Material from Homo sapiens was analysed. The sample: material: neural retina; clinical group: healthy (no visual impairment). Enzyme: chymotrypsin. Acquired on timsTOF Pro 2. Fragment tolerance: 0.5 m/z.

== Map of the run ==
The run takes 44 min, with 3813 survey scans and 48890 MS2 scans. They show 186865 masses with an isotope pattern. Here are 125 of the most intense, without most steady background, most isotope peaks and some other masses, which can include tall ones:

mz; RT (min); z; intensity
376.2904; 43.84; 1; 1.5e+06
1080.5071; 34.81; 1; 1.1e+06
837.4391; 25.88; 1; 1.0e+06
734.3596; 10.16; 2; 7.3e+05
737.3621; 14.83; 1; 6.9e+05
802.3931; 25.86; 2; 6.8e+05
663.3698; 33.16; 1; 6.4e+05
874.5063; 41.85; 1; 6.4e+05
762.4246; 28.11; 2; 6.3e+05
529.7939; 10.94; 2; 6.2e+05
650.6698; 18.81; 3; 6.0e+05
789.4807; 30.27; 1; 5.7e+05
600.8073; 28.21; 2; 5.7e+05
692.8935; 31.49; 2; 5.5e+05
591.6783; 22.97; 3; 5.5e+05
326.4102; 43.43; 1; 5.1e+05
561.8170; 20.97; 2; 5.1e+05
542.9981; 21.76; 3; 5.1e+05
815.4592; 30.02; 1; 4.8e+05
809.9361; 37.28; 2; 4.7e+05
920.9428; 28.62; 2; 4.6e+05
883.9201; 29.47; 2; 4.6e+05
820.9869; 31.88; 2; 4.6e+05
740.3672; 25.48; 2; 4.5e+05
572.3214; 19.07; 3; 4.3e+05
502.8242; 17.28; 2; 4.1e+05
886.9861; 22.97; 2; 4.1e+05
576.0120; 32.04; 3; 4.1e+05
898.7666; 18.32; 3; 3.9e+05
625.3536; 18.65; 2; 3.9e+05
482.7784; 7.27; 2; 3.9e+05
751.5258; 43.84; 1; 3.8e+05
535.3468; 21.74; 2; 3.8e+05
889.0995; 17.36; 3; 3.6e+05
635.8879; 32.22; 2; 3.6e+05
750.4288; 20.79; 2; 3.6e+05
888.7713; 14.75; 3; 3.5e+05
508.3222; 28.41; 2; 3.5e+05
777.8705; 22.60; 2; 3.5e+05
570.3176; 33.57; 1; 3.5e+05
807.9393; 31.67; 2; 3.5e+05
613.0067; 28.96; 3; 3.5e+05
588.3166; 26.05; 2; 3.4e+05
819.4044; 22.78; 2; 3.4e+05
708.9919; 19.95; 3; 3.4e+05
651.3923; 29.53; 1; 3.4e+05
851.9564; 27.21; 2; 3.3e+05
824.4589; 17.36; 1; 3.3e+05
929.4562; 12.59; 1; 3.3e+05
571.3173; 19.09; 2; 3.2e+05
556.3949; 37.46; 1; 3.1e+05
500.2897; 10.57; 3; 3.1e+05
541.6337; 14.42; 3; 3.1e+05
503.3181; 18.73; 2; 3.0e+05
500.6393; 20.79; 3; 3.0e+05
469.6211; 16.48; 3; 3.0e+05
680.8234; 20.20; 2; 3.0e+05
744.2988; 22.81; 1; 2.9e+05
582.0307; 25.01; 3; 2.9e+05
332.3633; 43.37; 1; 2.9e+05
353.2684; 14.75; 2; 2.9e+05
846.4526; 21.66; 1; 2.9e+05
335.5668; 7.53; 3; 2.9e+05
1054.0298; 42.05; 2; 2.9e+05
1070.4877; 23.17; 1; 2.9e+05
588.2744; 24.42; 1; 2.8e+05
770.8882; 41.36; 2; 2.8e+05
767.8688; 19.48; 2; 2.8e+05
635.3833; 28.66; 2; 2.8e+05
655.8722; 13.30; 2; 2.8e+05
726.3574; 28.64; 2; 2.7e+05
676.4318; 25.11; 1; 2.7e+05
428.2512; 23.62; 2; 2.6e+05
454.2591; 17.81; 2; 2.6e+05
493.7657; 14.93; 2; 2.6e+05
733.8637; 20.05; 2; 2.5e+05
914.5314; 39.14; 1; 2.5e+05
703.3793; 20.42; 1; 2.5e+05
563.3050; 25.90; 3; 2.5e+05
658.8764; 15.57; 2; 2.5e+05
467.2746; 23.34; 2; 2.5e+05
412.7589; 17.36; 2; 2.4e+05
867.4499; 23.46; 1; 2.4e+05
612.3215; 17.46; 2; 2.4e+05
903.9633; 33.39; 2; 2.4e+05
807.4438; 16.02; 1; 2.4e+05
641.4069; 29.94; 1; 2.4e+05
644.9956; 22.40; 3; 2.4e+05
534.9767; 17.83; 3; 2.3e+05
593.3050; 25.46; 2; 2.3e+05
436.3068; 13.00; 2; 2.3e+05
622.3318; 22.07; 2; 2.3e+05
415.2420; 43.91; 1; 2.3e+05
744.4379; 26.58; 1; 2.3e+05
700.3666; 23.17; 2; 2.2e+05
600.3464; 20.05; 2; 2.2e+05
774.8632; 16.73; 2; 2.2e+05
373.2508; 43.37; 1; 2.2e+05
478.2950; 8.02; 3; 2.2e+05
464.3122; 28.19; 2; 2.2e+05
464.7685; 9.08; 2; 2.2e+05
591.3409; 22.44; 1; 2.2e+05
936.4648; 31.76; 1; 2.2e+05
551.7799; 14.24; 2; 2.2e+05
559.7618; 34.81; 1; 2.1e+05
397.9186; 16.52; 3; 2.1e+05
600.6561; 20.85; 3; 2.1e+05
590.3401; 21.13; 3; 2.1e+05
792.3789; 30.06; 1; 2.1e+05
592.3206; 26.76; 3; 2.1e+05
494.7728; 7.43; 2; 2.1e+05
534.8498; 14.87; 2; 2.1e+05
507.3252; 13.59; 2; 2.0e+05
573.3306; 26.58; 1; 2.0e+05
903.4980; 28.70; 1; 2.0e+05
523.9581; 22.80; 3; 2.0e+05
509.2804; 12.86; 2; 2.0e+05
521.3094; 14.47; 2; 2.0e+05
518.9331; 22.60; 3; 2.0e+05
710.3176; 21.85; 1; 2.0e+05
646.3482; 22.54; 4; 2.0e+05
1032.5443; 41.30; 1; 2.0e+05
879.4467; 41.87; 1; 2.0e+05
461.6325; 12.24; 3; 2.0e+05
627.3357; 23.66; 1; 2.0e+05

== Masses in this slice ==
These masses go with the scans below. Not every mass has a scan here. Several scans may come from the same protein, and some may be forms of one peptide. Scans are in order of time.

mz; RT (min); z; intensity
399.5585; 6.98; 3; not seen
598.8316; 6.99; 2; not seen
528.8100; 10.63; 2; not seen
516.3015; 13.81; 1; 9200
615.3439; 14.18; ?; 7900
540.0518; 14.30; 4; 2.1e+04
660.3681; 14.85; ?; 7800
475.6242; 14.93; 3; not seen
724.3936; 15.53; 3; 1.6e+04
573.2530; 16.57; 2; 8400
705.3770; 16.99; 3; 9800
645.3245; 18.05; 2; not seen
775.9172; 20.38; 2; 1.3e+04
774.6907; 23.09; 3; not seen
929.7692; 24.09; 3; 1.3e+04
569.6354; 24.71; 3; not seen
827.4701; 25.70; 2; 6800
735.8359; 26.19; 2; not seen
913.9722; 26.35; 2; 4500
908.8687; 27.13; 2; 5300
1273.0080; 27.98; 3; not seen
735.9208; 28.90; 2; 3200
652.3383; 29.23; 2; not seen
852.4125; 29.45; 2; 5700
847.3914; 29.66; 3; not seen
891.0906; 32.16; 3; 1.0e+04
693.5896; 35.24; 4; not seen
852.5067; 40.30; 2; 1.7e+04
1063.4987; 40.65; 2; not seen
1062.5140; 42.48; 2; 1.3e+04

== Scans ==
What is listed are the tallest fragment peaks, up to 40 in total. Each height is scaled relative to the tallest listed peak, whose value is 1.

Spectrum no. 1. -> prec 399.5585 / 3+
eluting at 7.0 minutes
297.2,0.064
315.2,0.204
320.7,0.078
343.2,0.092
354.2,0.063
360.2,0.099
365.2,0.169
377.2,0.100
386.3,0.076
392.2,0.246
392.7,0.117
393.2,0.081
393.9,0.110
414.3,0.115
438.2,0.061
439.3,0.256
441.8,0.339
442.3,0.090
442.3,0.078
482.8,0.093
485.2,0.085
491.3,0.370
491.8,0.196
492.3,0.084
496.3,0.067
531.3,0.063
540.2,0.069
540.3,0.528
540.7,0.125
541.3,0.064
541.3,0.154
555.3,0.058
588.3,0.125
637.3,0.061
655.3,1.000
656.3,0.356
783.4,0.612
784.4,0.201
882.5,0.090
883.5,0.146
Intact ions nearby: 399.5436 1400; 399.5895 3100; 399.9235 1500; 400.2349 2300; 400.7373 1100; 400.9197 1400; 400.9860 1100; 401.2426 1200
Best hit: SKVVKDTTRY [0.99]
From: V-type proton ATPase subunit E 1 (ATP6V1E1, P36543)
Peak assignments: b3-H2O+ 297.2, b3+ 315.2, a4+ 386.3, y6++ 392.2, b4+ 414.3, y3+ 439.3, y7++ 441.8, y8++ 491.3, y4+ 540.3, y9++ 555.3, y5-H2O+ 637.3, y5+ 655.3, y5+ iso1 656.3, y6+ 783.4, y6+ iso1 784.4, y7+ 882.5

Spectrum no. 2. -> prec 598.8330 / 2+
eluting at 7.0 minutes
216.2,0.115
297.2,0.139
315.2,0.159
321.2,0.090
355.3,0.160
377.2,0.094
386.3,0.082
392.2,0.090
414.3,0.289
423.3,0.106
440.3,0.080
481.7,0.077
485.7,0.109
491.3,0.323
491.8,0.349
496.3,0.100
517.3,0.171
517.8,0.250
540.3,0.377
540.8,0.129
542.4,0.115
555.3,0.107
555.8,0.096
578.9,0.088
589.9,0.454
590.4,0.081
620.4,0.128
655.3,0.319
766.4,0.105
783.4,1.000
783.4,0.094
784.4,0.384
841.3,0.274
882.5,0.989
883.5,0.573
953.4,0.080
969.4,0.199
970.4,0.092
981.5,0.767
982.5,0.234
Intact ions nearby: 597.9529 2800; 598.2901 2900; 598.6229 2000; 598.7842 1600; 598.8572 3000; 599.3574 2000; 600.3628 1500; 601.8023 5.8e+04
Same neutral mass as scan 1, in a different charge state and at about the same time. Shared peaks include scan 1's b4+, y4+, y5+, y6+, y6++, y7+, y8++ and y9++.
Best hit: SKVVKDTTRY [0.99]
From: V-type proton ATPase subunit E 1 (ATP6V1E1, P36543)
Peak assignments: b2+ 216.2, b3-H2O+ 297.2, b3+ 315.2, y2-NH3+ 321.2, a4+ 386.3, y6++ 392.2, b4+ 414.3, y8++ 491.3, y4+ 540.3, b5+ 542.4, y9++ 555.3, prec-H2O++ 589.9, y5+ 655.3, y6-NH3+ 766.4, y6+ 783.4, y7+ 882.5, y7+ iso1 883.5, y8+ 981.5, y8+ iso1 982.5

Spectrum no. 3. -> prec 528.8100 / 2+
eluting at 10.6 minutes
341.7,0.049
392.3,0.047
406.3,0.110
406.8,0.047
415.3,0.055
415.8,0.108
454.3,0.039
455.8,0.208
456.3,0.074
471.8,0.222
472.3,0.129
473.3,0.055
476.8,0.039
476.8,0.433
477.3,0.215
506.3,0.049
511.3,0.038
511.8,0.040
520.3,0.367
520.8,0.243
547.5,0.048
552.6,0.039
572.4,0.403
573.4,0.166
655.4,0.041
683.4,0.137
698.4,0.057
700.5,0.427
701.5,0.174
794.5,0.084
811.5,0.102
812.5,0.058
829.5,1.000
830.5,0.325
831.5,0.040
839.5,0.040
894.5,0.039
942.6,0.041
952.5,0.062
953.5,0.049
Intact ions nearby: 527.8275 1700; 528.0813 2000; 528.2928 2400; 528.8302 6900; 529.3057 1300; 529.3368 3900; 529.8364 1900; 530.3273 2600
Best hit: NIEKGRLVQ [0.99]
From: V-type proton ATPase subunit E 1 (ATP6V1E1, P36543) (or a close relative)
Peak assignments: b7++ or y7-H2O++ 406.3, y7++ 415.3, b8++ 455.8, y8++ 471.8, y5+ 572.4, y5+ iso1 573.4, y6-NH3+ 683.4, b6+ 698.4, y6+ 700.5, y6+ iso1 701.5, b7-NH3+ 794.5, b7+ 811.5, y7+ 829.5, y7+ iso1 830.5, y8+ 942.6

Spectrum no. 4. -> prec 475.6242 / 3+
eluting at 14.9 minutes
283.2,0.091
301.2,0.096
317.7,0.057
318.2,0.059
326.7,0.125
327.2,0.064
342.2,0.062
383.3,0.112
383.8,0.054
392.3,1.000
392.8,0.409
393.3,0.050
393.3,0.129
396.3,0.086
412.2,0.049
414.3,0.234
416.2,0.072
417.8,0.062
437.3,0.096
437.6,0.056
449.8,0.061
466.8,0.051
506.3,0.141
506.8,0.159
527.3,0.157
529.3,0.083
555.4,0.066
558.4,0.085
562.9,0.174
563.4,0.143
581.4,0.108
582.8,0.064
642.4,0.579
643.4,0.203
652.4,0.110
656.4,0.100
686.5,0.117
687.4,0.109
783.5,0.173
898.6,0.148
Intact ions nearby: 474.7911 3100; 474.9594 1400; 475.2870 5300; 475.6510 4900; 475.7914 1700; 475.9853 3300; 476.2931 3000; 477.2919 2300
Best hit: DGKLIDPKRAKAL [0.99]
From: Heterogeneous nuclear ribonucleoprotein D-like (HNRNPDL, O14979)
Peak assignments: b3-H2O+ 283.2, b3+ 301.2, y7++ 392.3, b4-H2O+ 396.3, b4+ 414.3, y12+++ 437.3, y8++ 449.8, y9++ 506.3, b5+ 527.3, y5+ 558.4, y10++ 562.9, b6+ 642.4, b6+ iso1 643.4, y6+ 686.5, y7+ 783.5, y8+ 898.6

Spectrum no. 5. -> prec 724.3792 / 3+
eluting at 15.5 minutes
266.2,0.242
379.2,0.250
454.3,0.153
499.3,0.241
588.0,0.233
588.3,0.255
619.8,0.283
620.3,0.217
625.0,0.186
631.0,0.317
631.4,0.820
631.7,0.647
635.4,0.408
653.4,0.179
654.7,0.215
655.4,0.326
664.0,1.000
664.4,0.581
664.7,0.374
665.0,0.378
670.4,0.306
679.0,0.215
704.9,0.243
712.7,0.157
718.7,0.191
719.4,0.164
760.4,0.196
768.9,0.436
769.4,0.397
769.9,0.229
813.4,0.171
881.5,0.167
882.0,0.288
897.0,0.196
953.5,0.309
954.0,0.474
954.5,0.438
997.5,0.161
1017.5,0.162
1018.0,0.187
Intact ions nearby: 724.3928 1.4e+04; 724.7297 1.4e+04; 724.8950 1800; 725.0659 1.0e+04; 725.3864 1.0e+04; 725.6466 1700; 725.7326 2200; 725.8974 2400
Best hit: HQIGSGKC(cam)EIKVAQPKEVY [0.90]
From: Heterogeneous nuclear ribonucleoprotein D-like (HNRNPDL, O14979)
Peak assignments: b2+ 266.2, b3+ 379.2, b9++ 499.3, y10++ 588.0, b11++ 619.8, b17+++ 631.4, y5+ 635.4, b18+++ 664.4, y18+++ 679.0, b13++ 704.9, prec-H2O+++ 718.7, b14++ 768.9, b16++ 881.5, y16++ 897.0, y17++ 953.5, b9+ 997.5, y18++ 1018.0

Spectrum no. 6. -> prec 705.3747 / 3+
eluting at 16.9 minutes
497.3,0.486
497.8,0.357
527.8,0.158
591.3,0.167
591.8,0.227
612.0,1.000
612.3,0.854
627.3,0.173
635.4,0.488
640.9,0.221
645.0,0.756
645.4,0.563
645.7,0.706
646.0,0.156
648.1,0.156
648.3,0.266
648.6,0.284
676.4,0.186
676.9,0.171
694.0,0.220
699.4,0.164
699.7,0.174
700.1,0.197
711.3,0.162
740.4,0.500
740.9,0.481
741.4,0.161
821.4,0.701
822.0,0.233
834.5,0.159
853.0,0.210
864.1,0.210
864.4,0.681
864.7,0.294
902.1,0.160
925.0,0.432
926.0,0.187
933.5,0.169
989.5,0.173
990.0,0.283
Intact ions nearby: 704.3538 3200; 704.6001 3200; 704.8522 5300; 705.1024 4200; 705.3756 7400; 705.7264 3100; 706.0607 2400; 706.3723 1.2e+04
Against scan 5, the neutral mass is about 57.01 Da lighter. Shared peaks include scan 5's y5+. Shifted by that mass, divided by the ion's charge: that scan's b11++ to 591.3, b13++ to 676.4, b14++ to 740.4, b16++ to 853.0, b17+++ to 612.0.
Best hit: HQIGSGKCEIKVAQPKEVY [0.90]
From: Heterogeneous nuclear ribonucleoprotein D-like (HNRNPDL, O14979)
Peak assignments: b11++ 591.3, b17+++ 612.0, y5+ 635.4, b12++ 640.9, b18+++ 645.0, b13++ 676.4, prec-H2O+++ 699.7, b14++ 740.4, y7+ 834.5, b16++ 853.0, y17++ 925.0, y8+ 933.5, y18++ 989.5

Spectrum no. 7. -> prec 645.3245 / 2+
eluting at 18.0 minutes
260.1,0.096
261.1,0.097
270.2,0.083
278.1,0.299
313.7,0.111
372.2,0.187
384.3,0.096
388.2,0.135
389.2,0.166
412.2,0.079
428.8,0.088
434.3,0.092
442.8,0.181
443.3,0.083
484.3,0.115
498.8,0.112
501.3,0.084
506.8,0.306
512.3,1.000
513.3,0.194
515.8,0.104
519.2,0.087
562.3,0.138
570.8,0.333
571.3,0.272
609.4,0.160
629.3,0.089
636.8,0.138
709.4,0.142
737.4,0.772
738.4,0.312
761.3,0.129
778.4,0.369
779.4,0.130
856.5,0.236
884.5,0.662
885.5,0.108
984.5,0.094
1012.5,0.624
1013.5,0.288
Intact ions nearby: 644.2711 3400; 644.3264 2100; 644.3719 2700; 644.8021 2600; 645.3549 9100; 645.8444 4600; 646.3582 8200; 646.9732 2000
Best hit: LRNQPQFQQM [0.99]
From: UV excision repair protein RAD23 homolog B (RAD23B, P54727)
Peak assignments: y2-H2O+ 260.1, y2-NH3+ 261.1, b2+ 270.2, y2+ 278.1, b3+ 384.3, y3-H2O+ 388.2, y3-NH3+ 389.2, b7++ 442.8, a4+ 484.3, b8++ 506.8, b4+ 512.3, b4+ iso1 513.3, b9++ 570.8, b5+ 609.4, a6+ 709.4, b6+ 737.4, b6+ iso1 738.4, y6-NH3+ 761.3, y6+ 778.4, y6+ iso1 779.4, a7+ 856.5, b7+ 884.5, b7+ iso1 885.5, a8+ 984.5, b8+ 1012.5, b8+ iso1 1013.5

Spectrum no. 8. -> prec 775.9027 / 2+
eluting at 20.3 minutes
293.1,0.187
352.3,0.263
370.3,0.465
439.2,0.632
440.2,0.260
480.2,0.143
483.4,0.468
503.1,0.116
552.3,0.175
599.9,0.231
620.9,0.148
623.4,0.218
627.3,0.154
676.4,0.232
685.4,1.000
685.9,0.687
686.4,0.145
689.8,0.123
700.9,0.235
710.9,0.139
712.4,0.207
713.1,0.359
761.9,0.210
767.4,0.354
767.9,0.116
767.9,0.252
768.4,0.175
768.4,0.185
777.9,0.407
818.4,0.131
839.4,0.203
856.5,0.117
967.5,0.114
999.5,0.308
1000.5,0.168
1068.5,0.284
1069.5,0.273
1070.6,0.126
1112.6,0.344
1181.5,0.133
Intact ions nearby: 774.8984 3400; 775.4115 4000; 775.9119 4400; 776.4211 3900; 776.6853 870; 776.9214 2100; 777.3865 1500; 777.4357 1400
Best hit: AGKILNDDTALKEY [0.99]
From: UV excision repair protein RAD23 homolog B (RAD23B, P54727)
Peak assignments: y2-H2O+ 293.1, b4-H2O+ 352.3, b4+ 370.3, y3+ 439.2, y3+ iso1 440.2, b5+ 483.4, y4+ 552.3, b12++ 620.9, y5+ 623.4, b13++ 685.4, b7+ 712.4, y7+ 839.4, b10+ 999.5, b10+ iso1 1000.5, y9+ 1068.5, b11+ 1112.6, y10+ 1181.5

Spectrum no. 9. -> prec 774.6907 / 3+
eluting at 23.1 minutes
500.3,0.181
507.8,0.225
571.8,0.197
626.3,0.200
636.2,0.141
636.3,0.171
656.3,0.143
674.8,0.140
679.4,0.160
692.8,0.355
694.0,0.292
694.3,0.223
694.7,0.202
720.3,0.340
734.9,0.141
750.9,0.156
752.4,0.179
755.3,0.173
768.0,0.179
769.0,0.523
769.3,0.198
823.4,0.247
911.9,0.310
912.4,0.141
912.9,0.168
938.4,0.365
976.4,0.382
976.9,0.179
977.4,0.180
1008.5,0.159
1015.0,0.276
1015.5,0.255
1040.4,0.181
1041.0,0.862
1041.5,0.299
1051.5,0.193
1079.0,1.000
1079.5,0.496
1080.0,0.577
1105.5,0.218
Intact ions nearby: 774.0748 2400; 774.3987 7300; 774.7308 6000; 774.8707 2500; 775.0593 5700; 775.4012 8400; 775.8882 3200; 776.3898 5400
Best hit: IEQEANEKAEEIDAKAEEEF [0.99]
From: V-type proton ATPase subunit E 1 (ATP6V1E1, P36543) (or a close relative)
Peak assignments: b4+ 500.3, b10++ 571.8, b11++ 636.3, b12++ 692.8, y18+++ 694.3, y6+ 752.4, y13++ 755.3, prec-H2O+++ 769.0, y7+ 823.4, y16++ 911.9, y8+ 938.4, y17++ 976.4, b18++ 1015.0, y18++ 1041.0, y9+ 1051.5, b19++ 1079.0, y19++ 1105.5

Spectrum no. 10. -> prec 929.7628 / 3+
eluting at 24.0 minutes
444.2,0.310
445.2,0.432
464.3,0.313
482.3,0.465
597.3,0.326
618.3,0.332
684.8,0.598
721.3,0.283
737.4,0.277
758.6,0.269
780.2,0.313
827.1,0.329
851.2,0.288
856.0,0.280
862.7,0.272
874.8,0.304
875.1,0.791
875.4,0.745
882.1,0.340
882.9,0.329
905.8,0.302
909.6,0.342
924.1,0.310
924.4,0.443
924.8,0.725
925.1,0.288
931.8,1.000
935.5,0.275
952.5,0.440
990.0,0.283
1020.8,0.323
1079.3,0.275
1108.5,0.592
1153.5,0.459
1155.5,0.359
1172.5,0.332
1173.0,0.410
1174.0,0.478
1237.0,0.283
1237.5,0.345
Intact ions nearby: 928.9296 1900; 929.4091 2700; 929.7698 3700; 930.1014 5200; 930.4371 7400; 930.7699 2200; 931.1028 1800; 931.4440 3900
Best hit: SNIEEFAEGSKINASKNQQDDGKMF [0.90]
From: Heterogeneous nuclear ribonucleoprotein D-like (HNRNPDL, O14979)
Peak assignments: b4+ 444.2, y4-H2O+ 464.3, y4+ 482.3, y5+ 597.3, y12++ 684.8, y15++ 862.7, b24+++ 875.1, y16++ 905.8, prec-H2O+++ 924.1, y18-H2O++ 990.0, y20++ 1108.5, b21++ 1153.5, y21++ 1172.5, y22++ or b23-H2O++ 1237.0

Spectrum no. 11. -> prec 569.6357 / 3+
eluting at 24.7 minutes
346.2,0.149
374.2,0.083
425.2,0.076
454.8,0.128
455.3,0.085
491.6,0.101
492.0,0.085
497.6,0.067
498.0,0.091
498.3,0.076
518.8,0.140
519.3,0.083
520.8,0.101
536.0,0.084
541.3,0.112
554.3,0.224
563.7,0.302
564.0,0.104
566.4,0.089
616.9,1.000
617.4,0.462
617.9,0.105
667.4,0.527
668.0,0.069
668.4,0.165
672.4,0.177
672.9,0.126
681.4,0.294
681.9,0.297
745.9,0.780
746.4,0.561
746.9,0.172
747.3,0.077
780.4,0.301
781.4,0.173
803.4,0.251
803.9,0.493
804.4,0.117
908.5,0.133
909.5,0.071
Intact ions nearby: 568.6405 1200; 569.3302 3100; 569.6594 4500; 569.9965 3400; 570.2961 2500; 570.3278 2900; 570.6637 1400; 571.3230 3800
Best hit: TDEEPVKKLLESRY [0.99]
From: Heterogeneous nuclear ribonucleoprotein D-like (HNRNPDL, O14979)
Peak assignments: b3+ 346.2, y3+ 425.2, y7++ or y11+++ 454.8, y12+++ 498.0, y8++ 518.8, b9++ 520.8, y4+ 554.3, prec-H2O+++ 563.7, y10++ 616.9, y5+ 667.4, y11-H2O++ 672.4, y11++ 681.4, y12++ 745.9, y6+ 780.4, y13++ 803.4, y7+ 908.5

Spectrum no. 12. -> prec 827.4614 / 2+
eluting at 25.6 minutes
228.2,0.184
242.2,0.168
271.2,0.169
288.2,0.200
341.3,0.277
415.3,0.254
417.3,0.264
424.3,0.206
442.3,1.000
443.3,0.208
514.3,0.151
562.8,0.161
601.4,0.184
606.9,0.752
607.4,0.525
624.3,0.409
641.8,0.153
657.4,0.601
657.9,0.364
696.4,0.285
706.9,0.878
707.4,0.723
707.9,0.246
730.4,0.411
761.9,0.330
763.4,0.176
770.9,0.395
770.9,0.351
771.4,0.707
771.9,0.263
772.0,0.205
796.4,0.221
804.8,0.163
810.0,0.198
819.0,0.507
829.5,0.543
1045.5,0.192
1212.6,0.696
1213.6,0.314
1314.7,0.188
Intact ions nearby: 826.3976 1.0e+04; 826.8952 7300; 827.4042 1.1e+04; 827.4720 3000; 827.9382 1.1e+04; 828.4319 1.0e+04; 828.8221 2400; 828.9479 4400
Best hit: IQVTPQEKEAIERL [0.99]
From: UV excision repair protein RAD23 homolog B (RAD23B, P54727) (or a close relative)
Peak assignments: b2+ 242.2, y2-NH3+ 271.2, y2+ 288.2, b3+ 341.3, y3+ 417.3, b4-H2O+ 424.3, b4+ 442.3, b4+ iso1 443.3, b10++ 562.8, y5+ 601.4, y10++ 606.9, y11++ 657.4, y12++ 706.9, y6+ 730.4, b13++ or y13-H2O++ 761.9, y13++ 770.9, b7+ 796.4, y10+ 1212.6, y10+ iso1 1213.6

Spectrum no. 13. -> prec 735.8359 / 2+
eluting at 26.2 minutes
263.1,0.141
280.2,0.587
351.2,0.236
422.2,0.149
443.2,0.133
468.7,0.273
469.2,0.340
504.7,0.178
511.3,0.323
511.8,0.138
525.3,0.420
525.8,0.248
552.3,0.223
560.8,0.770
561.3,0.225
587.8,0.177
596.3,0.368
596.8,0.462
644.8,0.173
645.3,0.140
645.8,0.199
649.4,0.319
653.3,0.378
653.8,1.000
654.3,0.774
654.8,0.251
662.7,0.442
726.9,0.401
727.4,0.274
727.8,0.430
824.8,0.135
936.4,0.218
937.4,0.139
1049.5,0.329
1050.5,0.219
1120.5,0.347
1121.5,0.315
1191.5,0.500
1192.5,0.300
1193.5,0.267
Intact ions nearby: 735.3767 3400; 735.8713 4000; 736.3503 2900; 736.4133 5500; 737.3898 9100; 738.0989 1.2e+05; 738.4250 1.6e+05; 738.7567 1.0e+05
Best hit: FACEKNENLAANF [0.99]
From: UV excision repair protein RAD23 homolog B (RAD23B, P54727) (or a close relative)
Peak assignments: y2-NH3+ 263.1, y2+ 280.2, y3+ 351.2, y4+ 422.2, b8++ 468.7, b9++ 525.3, b10++ 560.8, b5-H2O+ 561.3, b11++ 596.3, y6+ 649.4, b12++ or y12-H2O++ 653.3, y12++ 662.7, prec-H2O++ 726.9, b8+ 936.4, b8+ iso1 937.4, b9+ 1049.5, b9+ iso1 1050.5, b10+ 1120.5, b11+ 1191.5, b11+ iso1 1192.5

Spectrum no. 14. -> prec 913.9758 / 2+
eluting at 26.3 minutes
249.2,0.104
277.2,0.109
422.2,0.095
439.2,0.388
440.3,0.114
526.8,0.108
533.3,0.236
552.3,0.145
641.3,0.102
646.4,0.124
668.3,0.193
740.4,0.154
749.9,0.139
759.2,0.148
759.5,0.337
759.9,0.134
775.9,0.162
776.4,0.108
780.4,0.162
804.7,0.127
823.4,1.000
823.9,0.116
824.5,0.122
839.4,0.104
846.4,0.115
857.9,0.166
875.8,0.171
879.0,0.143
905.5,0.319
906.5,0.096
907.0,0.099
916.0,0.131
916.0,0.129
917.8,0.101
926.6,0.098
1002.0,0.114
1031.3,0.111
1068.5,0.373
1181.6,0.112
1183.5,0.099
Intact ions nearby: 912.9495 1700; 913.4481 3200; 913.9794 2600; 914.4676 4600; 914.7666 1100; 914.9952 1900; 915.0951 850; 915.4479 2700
Compared with scan 8, this peptide measures about 276.15 Da heavier. Shared peaks include that scan's y3+, y4+, y7+, y9+ and y10+. Moved by the same mass, divided by the ion's charge: scan 8's b4+ to 646.4 (b6+ here), b5+ to 759.5 (b7+ here), b12++ to 759.2 (b14++ here), b13++ to 823.4 (b15++ here).
Best hit: IYAGKILNDDTALKEY [0.99]
From: UV excision repair protein RAD23 homolog B (RAD23B, P54727)
Peak assignments: a2+ 249.2, b2+ 277.2, y3-NH3+ 422.2, y3+ 439.2, y3+ iso1 440.3, b5+ 533.3, y4+ 552.3, b6+ 646.4, y13++ 740.4, b14++ 759.2, b7+ 759.5, y14++ 775.9, b15++ 823.4, y7+ 839.4, y9+ 1068.5, y10+ 1181.6

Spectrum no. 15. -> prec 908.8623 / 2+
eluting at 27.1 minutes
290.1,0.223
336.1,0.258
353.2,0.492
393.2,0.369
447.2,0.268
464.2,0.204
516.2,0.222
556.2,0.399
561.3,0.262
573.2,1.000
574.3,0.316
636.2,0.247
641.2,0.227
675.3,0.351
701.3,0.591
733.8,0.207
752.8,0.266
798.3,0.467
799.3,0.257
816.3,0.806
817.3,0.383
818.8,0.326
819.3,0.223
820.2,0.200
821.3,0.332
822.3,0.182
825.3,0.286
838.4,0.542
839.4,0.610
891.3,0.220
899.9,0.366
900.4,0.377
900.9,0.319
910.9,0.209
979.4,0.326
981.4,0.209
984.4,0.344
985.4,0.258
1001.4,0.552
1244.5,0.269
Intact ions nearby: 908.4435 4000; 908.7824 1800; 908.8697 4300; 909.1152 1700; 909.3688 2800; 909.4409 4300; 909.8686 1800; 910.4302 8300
Best hit: NQGFNNYYDQGYGNY [0.99]
From: Heterogeneous nuclear ribonucleoprotein D-like (HNRNPDL, O14979)
Peak assignments: y3-NH3+ 336.1, y3+ 353.2, b4+ 447.2, y4+ 516.2, y5-NH3+ 556.2, b5+ 561.3, y5+ 573.2, y5+ iso1 574.3, b6+ 675.3, y6+ 701.3, y7+ 816.3, y7+ iso1 817.3, b7-NH3+ 821.3, b7-NH3+ iso1 822.3, b7+ 838.4, prec-H2O++ 900.4, y8+ 979.4, b8-NH3+ 984.4, b8-NH3+ iso1 985.4, b8+ 1001.4, b10+ 1244.5

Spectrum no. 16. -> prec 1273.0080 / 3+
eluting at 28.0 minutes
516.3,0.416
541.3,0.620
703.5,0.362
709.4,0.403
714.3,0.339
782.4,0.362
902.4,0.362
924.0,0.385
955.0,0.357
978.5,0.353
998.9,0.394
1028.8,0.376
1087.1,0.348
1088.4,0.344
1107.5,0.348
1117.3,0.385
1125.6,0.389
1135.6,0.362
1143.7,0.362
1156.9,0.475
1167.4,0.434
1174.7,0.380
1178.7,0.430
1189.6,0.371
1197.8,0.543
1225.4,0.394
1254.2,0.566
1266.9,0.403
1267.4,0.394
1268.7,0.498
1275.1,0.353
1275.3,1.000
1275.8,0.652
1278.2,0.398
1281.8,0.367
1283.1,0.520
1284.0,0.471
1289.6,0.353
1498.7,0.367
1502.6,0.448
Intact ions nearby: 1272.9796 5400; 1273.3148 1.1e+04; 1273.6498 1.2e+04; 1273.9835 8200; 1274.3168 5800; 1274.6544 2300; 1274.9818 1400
Best hit: VQIC(cam)GPADGIRLFNAIKGRNVRPKMTIYVC(cam)QEL [0.60]
From: Transcription factor CP2-like protein 1 (TFCP2L1, Q9NZI6), if the peptide is right
Peak assignments: b13++ 714.3, b30+++ 1143.7, b11+ 1167.4

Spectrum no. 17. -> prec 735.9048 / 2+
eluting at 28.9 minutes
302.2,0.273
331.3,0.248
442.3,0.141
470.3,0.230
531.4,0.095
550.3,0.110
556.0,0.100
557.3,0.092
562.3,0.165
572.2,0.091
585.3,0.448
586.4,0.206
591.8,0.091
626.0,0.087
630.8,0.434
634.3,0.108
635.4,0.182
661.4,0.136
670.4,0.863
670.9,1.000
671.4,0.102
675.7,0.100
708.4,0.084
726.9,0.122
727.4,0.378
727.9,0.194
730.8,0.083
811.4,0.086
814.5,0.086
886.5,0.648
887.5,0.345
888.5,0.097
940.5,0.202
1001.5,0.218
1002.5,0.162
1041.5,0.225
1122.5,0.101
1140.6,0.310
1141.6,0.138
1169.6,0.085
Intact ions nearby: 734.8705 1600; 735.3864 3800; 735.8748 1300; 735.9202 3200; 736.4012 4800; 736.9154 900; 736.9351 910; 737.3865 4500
Best hit: KIDIDPEETVKAL [0.99]
From: UV excision repair protein RAD23 homolog B (RAD23B, P54727)
Peak assignments: y3+ 331.3, a4+ 442.3, b4+ 470.3, y5+ 531.4, a5+ 557.3, b5+ 585.3, b5+ iso1 586.4, b12++ 670.4, prec-H2O++ 726.9, b7+ 811.4, y8+ 886.5, y8+ iso1 887.5, b8+ 940.5, y9+ 1001.5, y9+ iso1 1002.5, b9+ 1041.5, b10-H2O+ 1122.5, b10+ 1140.6, b10+ iso1 1141.6

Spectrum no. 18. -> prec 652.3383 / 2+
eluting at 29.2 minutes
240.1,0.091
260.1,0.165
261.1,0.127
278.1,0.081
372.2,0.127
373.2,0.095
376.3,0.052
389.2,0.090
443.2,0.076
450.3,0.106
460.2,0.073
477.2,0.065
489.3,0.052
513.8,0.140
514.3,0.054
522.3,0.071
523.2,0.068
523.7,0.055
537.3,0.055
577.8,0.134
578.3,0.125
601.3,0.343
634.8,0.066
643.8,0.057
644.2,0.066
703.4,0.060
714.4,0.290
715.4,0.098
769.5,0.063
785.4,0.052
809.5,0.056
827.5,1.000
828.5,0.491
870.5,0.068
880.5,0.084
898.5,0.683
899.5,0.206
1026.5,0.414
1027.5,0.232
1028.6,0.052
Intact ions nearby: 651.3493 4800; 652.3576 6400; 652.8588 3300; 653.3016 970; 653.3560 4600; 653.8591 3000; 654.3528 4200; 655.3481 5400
Best hit: ESRLDLIAQQM [0.99]
From: V-type proton ATPase subunit E 1 (ATP6V1E1, P36543)
Peak assignments: y2-H2O+ 260.1, y2+ 278.1, b3+ 373.2, y3-NH3+ 389.2, y4-NH3+ 460.2, y4+ 477.2, b9++ 513.8, b10++ 577.8, b5+ 601.3, y6+ 703.4, b6+ 714.4, b6+ iso1 715.4, b7-H2O+ 809.5, b7+ 827.5, b7+ iso1 828.5, a8+ 870.5, b8-H2O+ 880.5, b8+ 898.5, b8+ iso1 899.5, b9+ 1026.5, b9+ iso1 1027.5

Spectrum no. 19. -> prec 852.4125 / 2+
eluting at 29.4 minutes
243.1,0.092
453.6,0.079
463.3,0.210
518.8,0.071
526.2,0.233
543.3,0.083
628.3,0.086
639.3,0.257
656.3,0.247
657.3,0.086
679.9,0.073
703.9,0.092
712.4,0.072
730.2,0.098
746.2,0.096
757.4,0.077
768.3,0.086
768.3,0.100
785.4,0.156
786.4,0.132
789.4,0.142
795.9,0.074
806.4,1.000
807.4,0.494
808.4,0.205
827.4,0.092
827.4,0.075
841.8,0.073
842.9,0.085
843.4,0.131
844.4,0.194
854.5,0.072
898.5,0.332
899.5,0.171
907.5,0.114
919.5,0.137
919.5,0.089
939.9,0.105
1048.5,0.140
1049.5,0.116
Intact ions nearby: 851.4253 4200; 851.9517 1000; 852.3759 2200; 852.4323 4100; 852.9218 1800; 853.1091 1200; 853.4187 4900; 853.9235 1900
Best hit: GEIENIELPMDTKTN [0.90]
From: Heterogeneous nuclear ribonucleoprotein D-like (HNRNPDL, O14979)
Peak assignments: y4+ 463.3, b5-NH3+ 526.2, b5+ 543.3, a6+ 628.3, b6-NH3+ 639.3, b6+ 656.3, b6+ iso1 657.3, a7+ 757.4, b7-NH3+ 768.3, b7+ 785.4, y7-NH3+ 789.4, y7+ 806.4, y7+ iso1 807.4, prec-H2O++ 843.4, b8+ 898.5, b8+ iso1 899.5, y8+ 919.5, y9+ 1048.5, y9+ iso1 1049.5

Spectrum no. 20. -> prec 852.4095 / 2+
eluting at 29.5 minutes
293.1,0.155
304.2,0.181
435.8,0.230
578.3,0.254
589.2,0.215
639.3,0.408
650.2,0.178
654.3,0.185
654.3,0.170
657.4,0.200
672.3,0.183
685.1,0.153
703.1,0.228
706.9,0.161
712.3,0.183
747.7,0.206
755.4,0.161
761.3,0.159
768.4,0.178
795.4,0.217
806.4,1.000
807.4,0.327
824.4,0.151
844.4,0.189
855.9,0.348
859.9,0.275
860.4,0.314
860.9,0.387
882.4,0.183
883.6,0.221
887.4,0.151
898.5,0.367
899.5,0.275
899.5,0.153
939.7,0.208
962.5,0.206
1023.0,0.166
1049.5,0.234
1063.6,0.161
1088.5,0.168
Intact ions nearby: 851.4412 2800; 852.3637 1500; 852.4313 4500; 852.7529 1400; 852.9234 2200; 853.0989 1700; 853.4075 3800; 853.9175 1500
Best hit: GEIENIELPMDTKTN [0.30]
From: Heterogeneous nuclear ribonucleoprotein D-like (HNRNPDL, O14979), if the peptide is right
Peak assignments: y5+ 578.3, b6-NH3+ 639.3, y12++ 703.1, b7-NH3+ 768.4, y7+ 806.4, y7+ iso1 807.4, b8+ 898.5

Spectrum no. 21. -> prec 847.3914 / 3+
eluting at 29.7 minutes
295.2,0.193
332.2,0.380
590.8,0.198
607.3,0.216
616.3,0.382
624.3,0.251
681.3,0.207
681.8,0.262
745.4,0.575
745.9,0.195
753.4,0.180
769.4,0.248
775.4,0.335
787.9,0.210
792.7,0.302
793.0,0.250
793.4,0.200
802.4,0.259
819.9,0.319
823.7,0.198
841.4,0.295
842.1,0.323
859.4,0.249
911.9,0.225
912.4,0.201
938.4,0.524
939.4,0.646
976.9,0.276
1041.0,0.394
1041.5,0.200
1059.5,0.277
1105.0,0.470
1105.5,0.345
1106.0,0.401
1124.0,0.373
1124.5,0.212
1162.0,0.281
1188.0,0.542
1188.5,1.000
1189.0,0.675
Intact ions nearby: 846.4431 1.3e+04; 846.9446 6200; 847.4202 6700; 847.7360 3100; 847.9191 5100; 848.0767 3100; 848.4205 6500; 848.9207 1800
Compared with scan 9, this peptide measures about 218.10 Da heavier. Recurring here: scan 9's y8+, y16++ and y18++. Shifted by that mass, divided by the ion's charge: that scan's b11++ to 745.4 (b13++ here), b18++ to 1124.0 (b20++ here), b19++ to 1188.5 (b21++ here).
Best hit: AFIEQEANEKAEEIDAKAEEEF [0.99]
From: V-type proton ATPase subunit E 1 (ATP6V1E1, P36543) (or a close relative)
Peak assignments: y2+ 295.2, b3+ 332.2, y10++ 590.8, b11++ 616.3, y5+ 624.3, y12-H2O++ 681.8, b13++ 745.4, b21+++ 792.7, b14-H2O++ 793.0, prec-H2O+++ 841.4, b15++ 859.4, y16++ 911.9, y8+ 938.4, y17++ 976.9, y18++ 1041.0, y19++ 1105.0, b20++ 1124.0, y20++ 1162.0, b21++ 1188.5

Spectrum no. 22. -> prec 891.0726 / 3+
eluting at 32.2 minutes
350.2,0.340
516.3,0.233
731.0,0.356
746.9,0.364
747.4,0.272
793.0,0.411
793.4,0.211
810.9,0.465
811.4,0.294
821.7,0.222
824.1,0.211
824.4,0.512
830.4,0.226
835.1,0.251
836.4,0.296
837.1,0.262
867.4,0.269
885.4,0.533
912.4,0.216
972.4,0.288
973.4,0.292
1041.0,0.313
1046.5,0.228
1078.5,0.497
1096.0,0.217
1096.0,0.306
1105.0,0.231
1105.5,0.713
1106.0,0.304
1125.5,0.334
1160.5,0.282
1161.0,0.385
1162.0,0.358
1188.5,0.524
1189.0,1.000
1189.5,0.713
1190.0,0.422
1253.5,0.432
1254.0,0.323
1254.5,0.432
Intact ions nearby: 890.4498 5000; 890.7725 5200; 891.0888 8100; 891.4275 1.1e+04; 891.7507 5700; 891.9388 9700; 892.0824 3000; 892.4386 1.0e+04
Compared with scan 21, the neutral mass is about 131.04 Da heavier. Shared peaks include that scan's y18++. Shifted by that mass, divided by the ion's charge: scan 21's b13++ to 810.9 (b14++ here), b21+++ to 836.4 (b22+++ here).
Best hit: MAFIEQEANEKAEEIDAKAEEEF [0.90]
From: V-type proton ATPase subunit E 1 (ATP6V1E1, P36543) (or a close relative)
Peak assignments: b3+ 350.2, b21+++ 793.0, b14++ 810.9, y21+++ 824.1, b22+++ 836.4, b15++ or y15-H2O++ 867.4, prec-H2O+++ 885.4, y18++ 1041.0, y19-H2O++ 1096.0, y19++ 1105.5, b21++ 1189.0, b22++ 1253.5

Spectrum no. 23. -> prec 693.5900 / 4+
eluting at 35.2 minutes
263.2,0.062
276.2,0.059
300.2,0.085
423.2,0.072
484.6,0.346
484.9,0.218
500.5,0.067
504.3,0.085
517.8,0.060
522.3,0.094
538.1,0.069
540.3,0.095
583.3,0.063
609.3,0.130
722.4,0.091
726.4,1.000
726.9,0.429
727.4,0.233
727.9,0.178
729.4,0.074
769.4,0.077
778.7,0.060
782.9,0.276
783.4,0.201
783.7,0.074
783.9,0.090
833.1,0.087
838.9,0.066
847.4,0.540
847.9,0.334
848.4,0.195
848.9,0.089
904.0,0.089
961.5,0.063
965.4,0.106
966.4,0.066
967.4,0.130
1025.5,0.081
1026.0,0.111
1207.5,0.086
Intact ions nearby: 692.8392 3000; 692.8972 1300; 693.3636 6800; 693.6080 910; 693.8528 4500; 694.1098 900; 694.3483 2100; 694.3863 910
Best hit: FGAFGEIENIELPMDTKTNERRGF [0.90]
From: Heterogeneous nuclear ribonucleoprotein D-like (HNRNPDL, O14979)
Peak assignments: b3+ 276.2, b4+ 423.2, y12+++ 484.6, y8++ 504.3, y13+++ 522.3, b6+ 609.3, b7+ 722.4, y12++ 726.4, y13++ 782.9, y14++ 847.4, y15++ 904.0, b9+ 965.4, b9+ iso1 966.4, y17++ 1026.0, b11+ 1207.5

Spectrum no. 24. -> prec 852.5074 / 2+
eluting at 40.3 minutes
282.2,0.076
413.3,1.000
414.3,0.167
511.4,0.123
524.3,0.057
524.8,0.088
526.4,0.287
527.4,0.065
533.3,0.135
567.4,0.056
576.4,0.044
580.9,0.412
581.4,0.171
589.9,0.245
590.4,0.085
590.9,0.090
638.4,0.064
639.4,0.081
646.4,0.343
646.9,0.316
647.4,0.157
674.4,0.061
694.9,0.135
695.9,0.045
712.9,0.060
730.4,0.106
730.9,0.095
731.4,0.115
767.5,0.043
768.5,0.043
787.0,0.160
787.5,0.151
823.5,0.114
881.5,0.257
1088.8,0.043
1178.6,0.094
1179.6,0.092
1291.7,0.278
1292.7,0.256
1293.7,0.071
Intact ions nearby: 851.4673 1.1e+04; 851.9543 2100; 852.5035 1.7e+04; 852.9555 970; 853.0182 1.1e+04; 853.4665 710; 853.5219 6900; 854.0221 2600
Best hit: RQIIQQNPSLLPALL [0.99]
From: UV excision repair protein RAD23 homolog B (RAD23B, P54727)
Peak assignments: y4+ 413.3, y4+ iso1 414.3, b4+ 511.4, y5+ 526.4, y5+ iso1 527.4, b9++ 533.3, b10-H2O++ 580.9, b10++ 589.9, b5+ or y6+ 639.4, b11++ 646.4, b12++ 694.9, b13++ 730.4, b6+ 767.5, b14++ 787.0, y8+ 823.5, b7+ 881.5, b10+ 1178.6, b11+ 1291.7, b11+ iso1 1292.7

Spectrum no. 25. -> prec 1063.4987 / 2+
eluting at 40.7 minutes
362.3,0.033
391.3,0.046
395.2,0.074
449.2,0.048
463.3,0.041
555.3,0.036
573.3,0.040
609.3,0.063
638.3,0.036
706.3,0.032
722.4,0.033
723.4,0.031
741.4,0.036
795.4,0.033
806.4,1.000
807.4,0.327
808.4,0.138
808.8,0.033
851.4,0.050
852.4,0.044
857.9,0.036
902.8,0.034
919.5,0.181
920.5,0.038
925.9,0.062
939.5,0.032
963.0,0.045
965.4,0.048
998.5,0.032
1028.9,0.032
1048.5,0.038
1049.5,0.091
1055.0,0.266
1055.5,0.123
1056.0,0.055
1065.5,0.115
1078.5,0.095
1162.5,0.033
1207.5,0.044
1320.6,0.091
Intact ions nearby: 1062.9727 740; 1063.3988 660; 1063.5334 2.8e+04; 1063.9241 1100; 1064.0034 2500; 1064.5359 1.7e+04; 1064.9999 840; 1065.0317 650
Compared with scan 19, this peptide measures about 422.17 Da heavier. Recurring here: that scan's y4+, y7+, y8+ and y9+. Shifted by that mass: scan 19's b5+ to 965.4 (b9+ here), b6+ to 1078.5 (b10+ here), b7+ to 1207.5 (b11+ here), b8+ to 1320.6 (b12+ here).
Best hit: FGAFGEIENIELPMDTKTN [0.90]
From: Heterogeneous nuclear ribonucleoprotein D-like (HNRNPDL, O14979)
Peak assignments: y3+ 362.3, a4+ 395.2, y4+ 463.3, b6+ 609.3, y11++ 638.3, b7+ 722.4, y7+ 806.4, y7+ iso1 807.4, b8+ 851.4, y8+ 919.5, y8+ iso1 920.5, y16++ 925.9, b9+ 965.4, y9+ 1048.5, prec-NH3++ 1055.5, b10+ 1078.5, b11+ 1207.5, b12+ 1320.6

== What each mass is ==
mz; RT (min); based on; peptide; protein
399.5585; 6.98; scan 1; SKVVKDTTRY; ATP6V1E1
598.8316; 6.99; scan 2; SKVVKDTTRY; ATP6V1E1
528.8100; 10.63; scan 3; NIEKGRLVQ; ATP6V1E1 (or a close relative)
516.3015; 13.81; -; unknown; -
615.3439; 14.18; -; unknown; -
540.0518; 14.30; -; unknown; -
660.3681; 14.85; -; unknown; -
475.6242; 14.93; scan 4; DGKLIDPKRAKAL; HNRNPDL
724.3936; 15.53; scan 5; HQIGSGKC(cam)EIKVAQPKEVY; HNRNPDL
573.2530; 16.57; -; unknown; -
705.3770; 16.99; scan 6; HQIGSGKCEIKVAQPKEVY; HNRNPDL
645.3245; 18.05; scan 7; LRNQPQFQQM; RAD23B
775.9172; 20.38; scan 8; AGKILNDDTALKEY; RAD23B
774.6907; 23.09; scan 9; IEQEANEKAEEIDAKAEEEF; ATP6V1E1 (or a close relative)
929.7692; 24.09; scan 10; SNIEEFAEGSKINASKNQQDDGKMF; HNRNPDL
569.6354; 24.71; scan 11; TDEEPVKKLLESRY; HNRNPDL
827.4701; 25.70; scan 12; IQVTPQEKEAIERL; RAD23B (or a close relative)
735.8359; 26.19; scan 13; FACEKNENLAANF; RAD23B (or a close relative)
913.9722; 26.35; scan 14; IYAGKILNDDTALKEY; RAD23B
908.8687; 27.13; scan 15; NQGFNNYYDQGYGNY; HNRNPDL
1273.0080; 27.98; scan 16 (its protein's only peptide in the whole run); VQIC(cam)GPADGIRLFNAIKGRNVRPKMTIYVC(cam)QEL (uncertain); TFCP2L1, if the peptide is right (rests on one peptide)
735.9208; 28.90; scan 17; KIDIDPEETVKAL; RAD23B
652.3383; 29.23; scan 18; ESRLDLIAQQM; ATP6V1E1
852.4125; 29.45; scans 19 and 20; GEIENIELPMDTKTN; HNRNPDL
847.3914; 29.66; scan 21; AFIEQEANEKAEEIDAKAEEEF; ATP6V1E1 (or a close relative)
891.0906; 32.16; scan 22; MAFIEQEANEKAEEIDAKAEEEF; ATP6V1E1 (or a close relative)
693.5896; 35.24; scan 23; FGAFGEIENIELPMDTKTNERRGF; HNRNPDL
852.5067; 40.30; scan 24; RQIIQQNPSLLPALL; RAD23B
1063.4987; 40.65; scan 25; FGAFGEIENIELPMDTKTN; HNRNPDL
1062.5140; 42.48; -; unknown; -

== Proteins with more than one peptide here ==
- Scans 1, 2, 3, 9, 18, 21 and 22: 6 peptides of V-type proton ATPase subunit E 1 (ATP6V1E1, P36543). These scans cover residues 16-47, 103-112 and 197-207 of its 226 residues. 4 of the peptides could also come from a close relative.
- Scans 4, 5, 6, 10, 11, 15, 19, 23 and 25: 8 peptides of Heterogeneous nuclear ribonucleoprotein D-like (HNRNPDL, O14979). These scans cover residues 127-151, 214-226, 253-276, 282-314 and 347-361 of its 420 residues. Scan 20 may belong here too.
- Scans 7, 8, 12, 13, 14, 17 and 24: 7 peptides of UV excision repair protein RAD23 homolog B (RAD23B, P54727). These scans cover residues 14-26, 47-62, 279-303, 360-373 and 388-400 of its 409 residues. 2 of the peptides could also come from a close relative.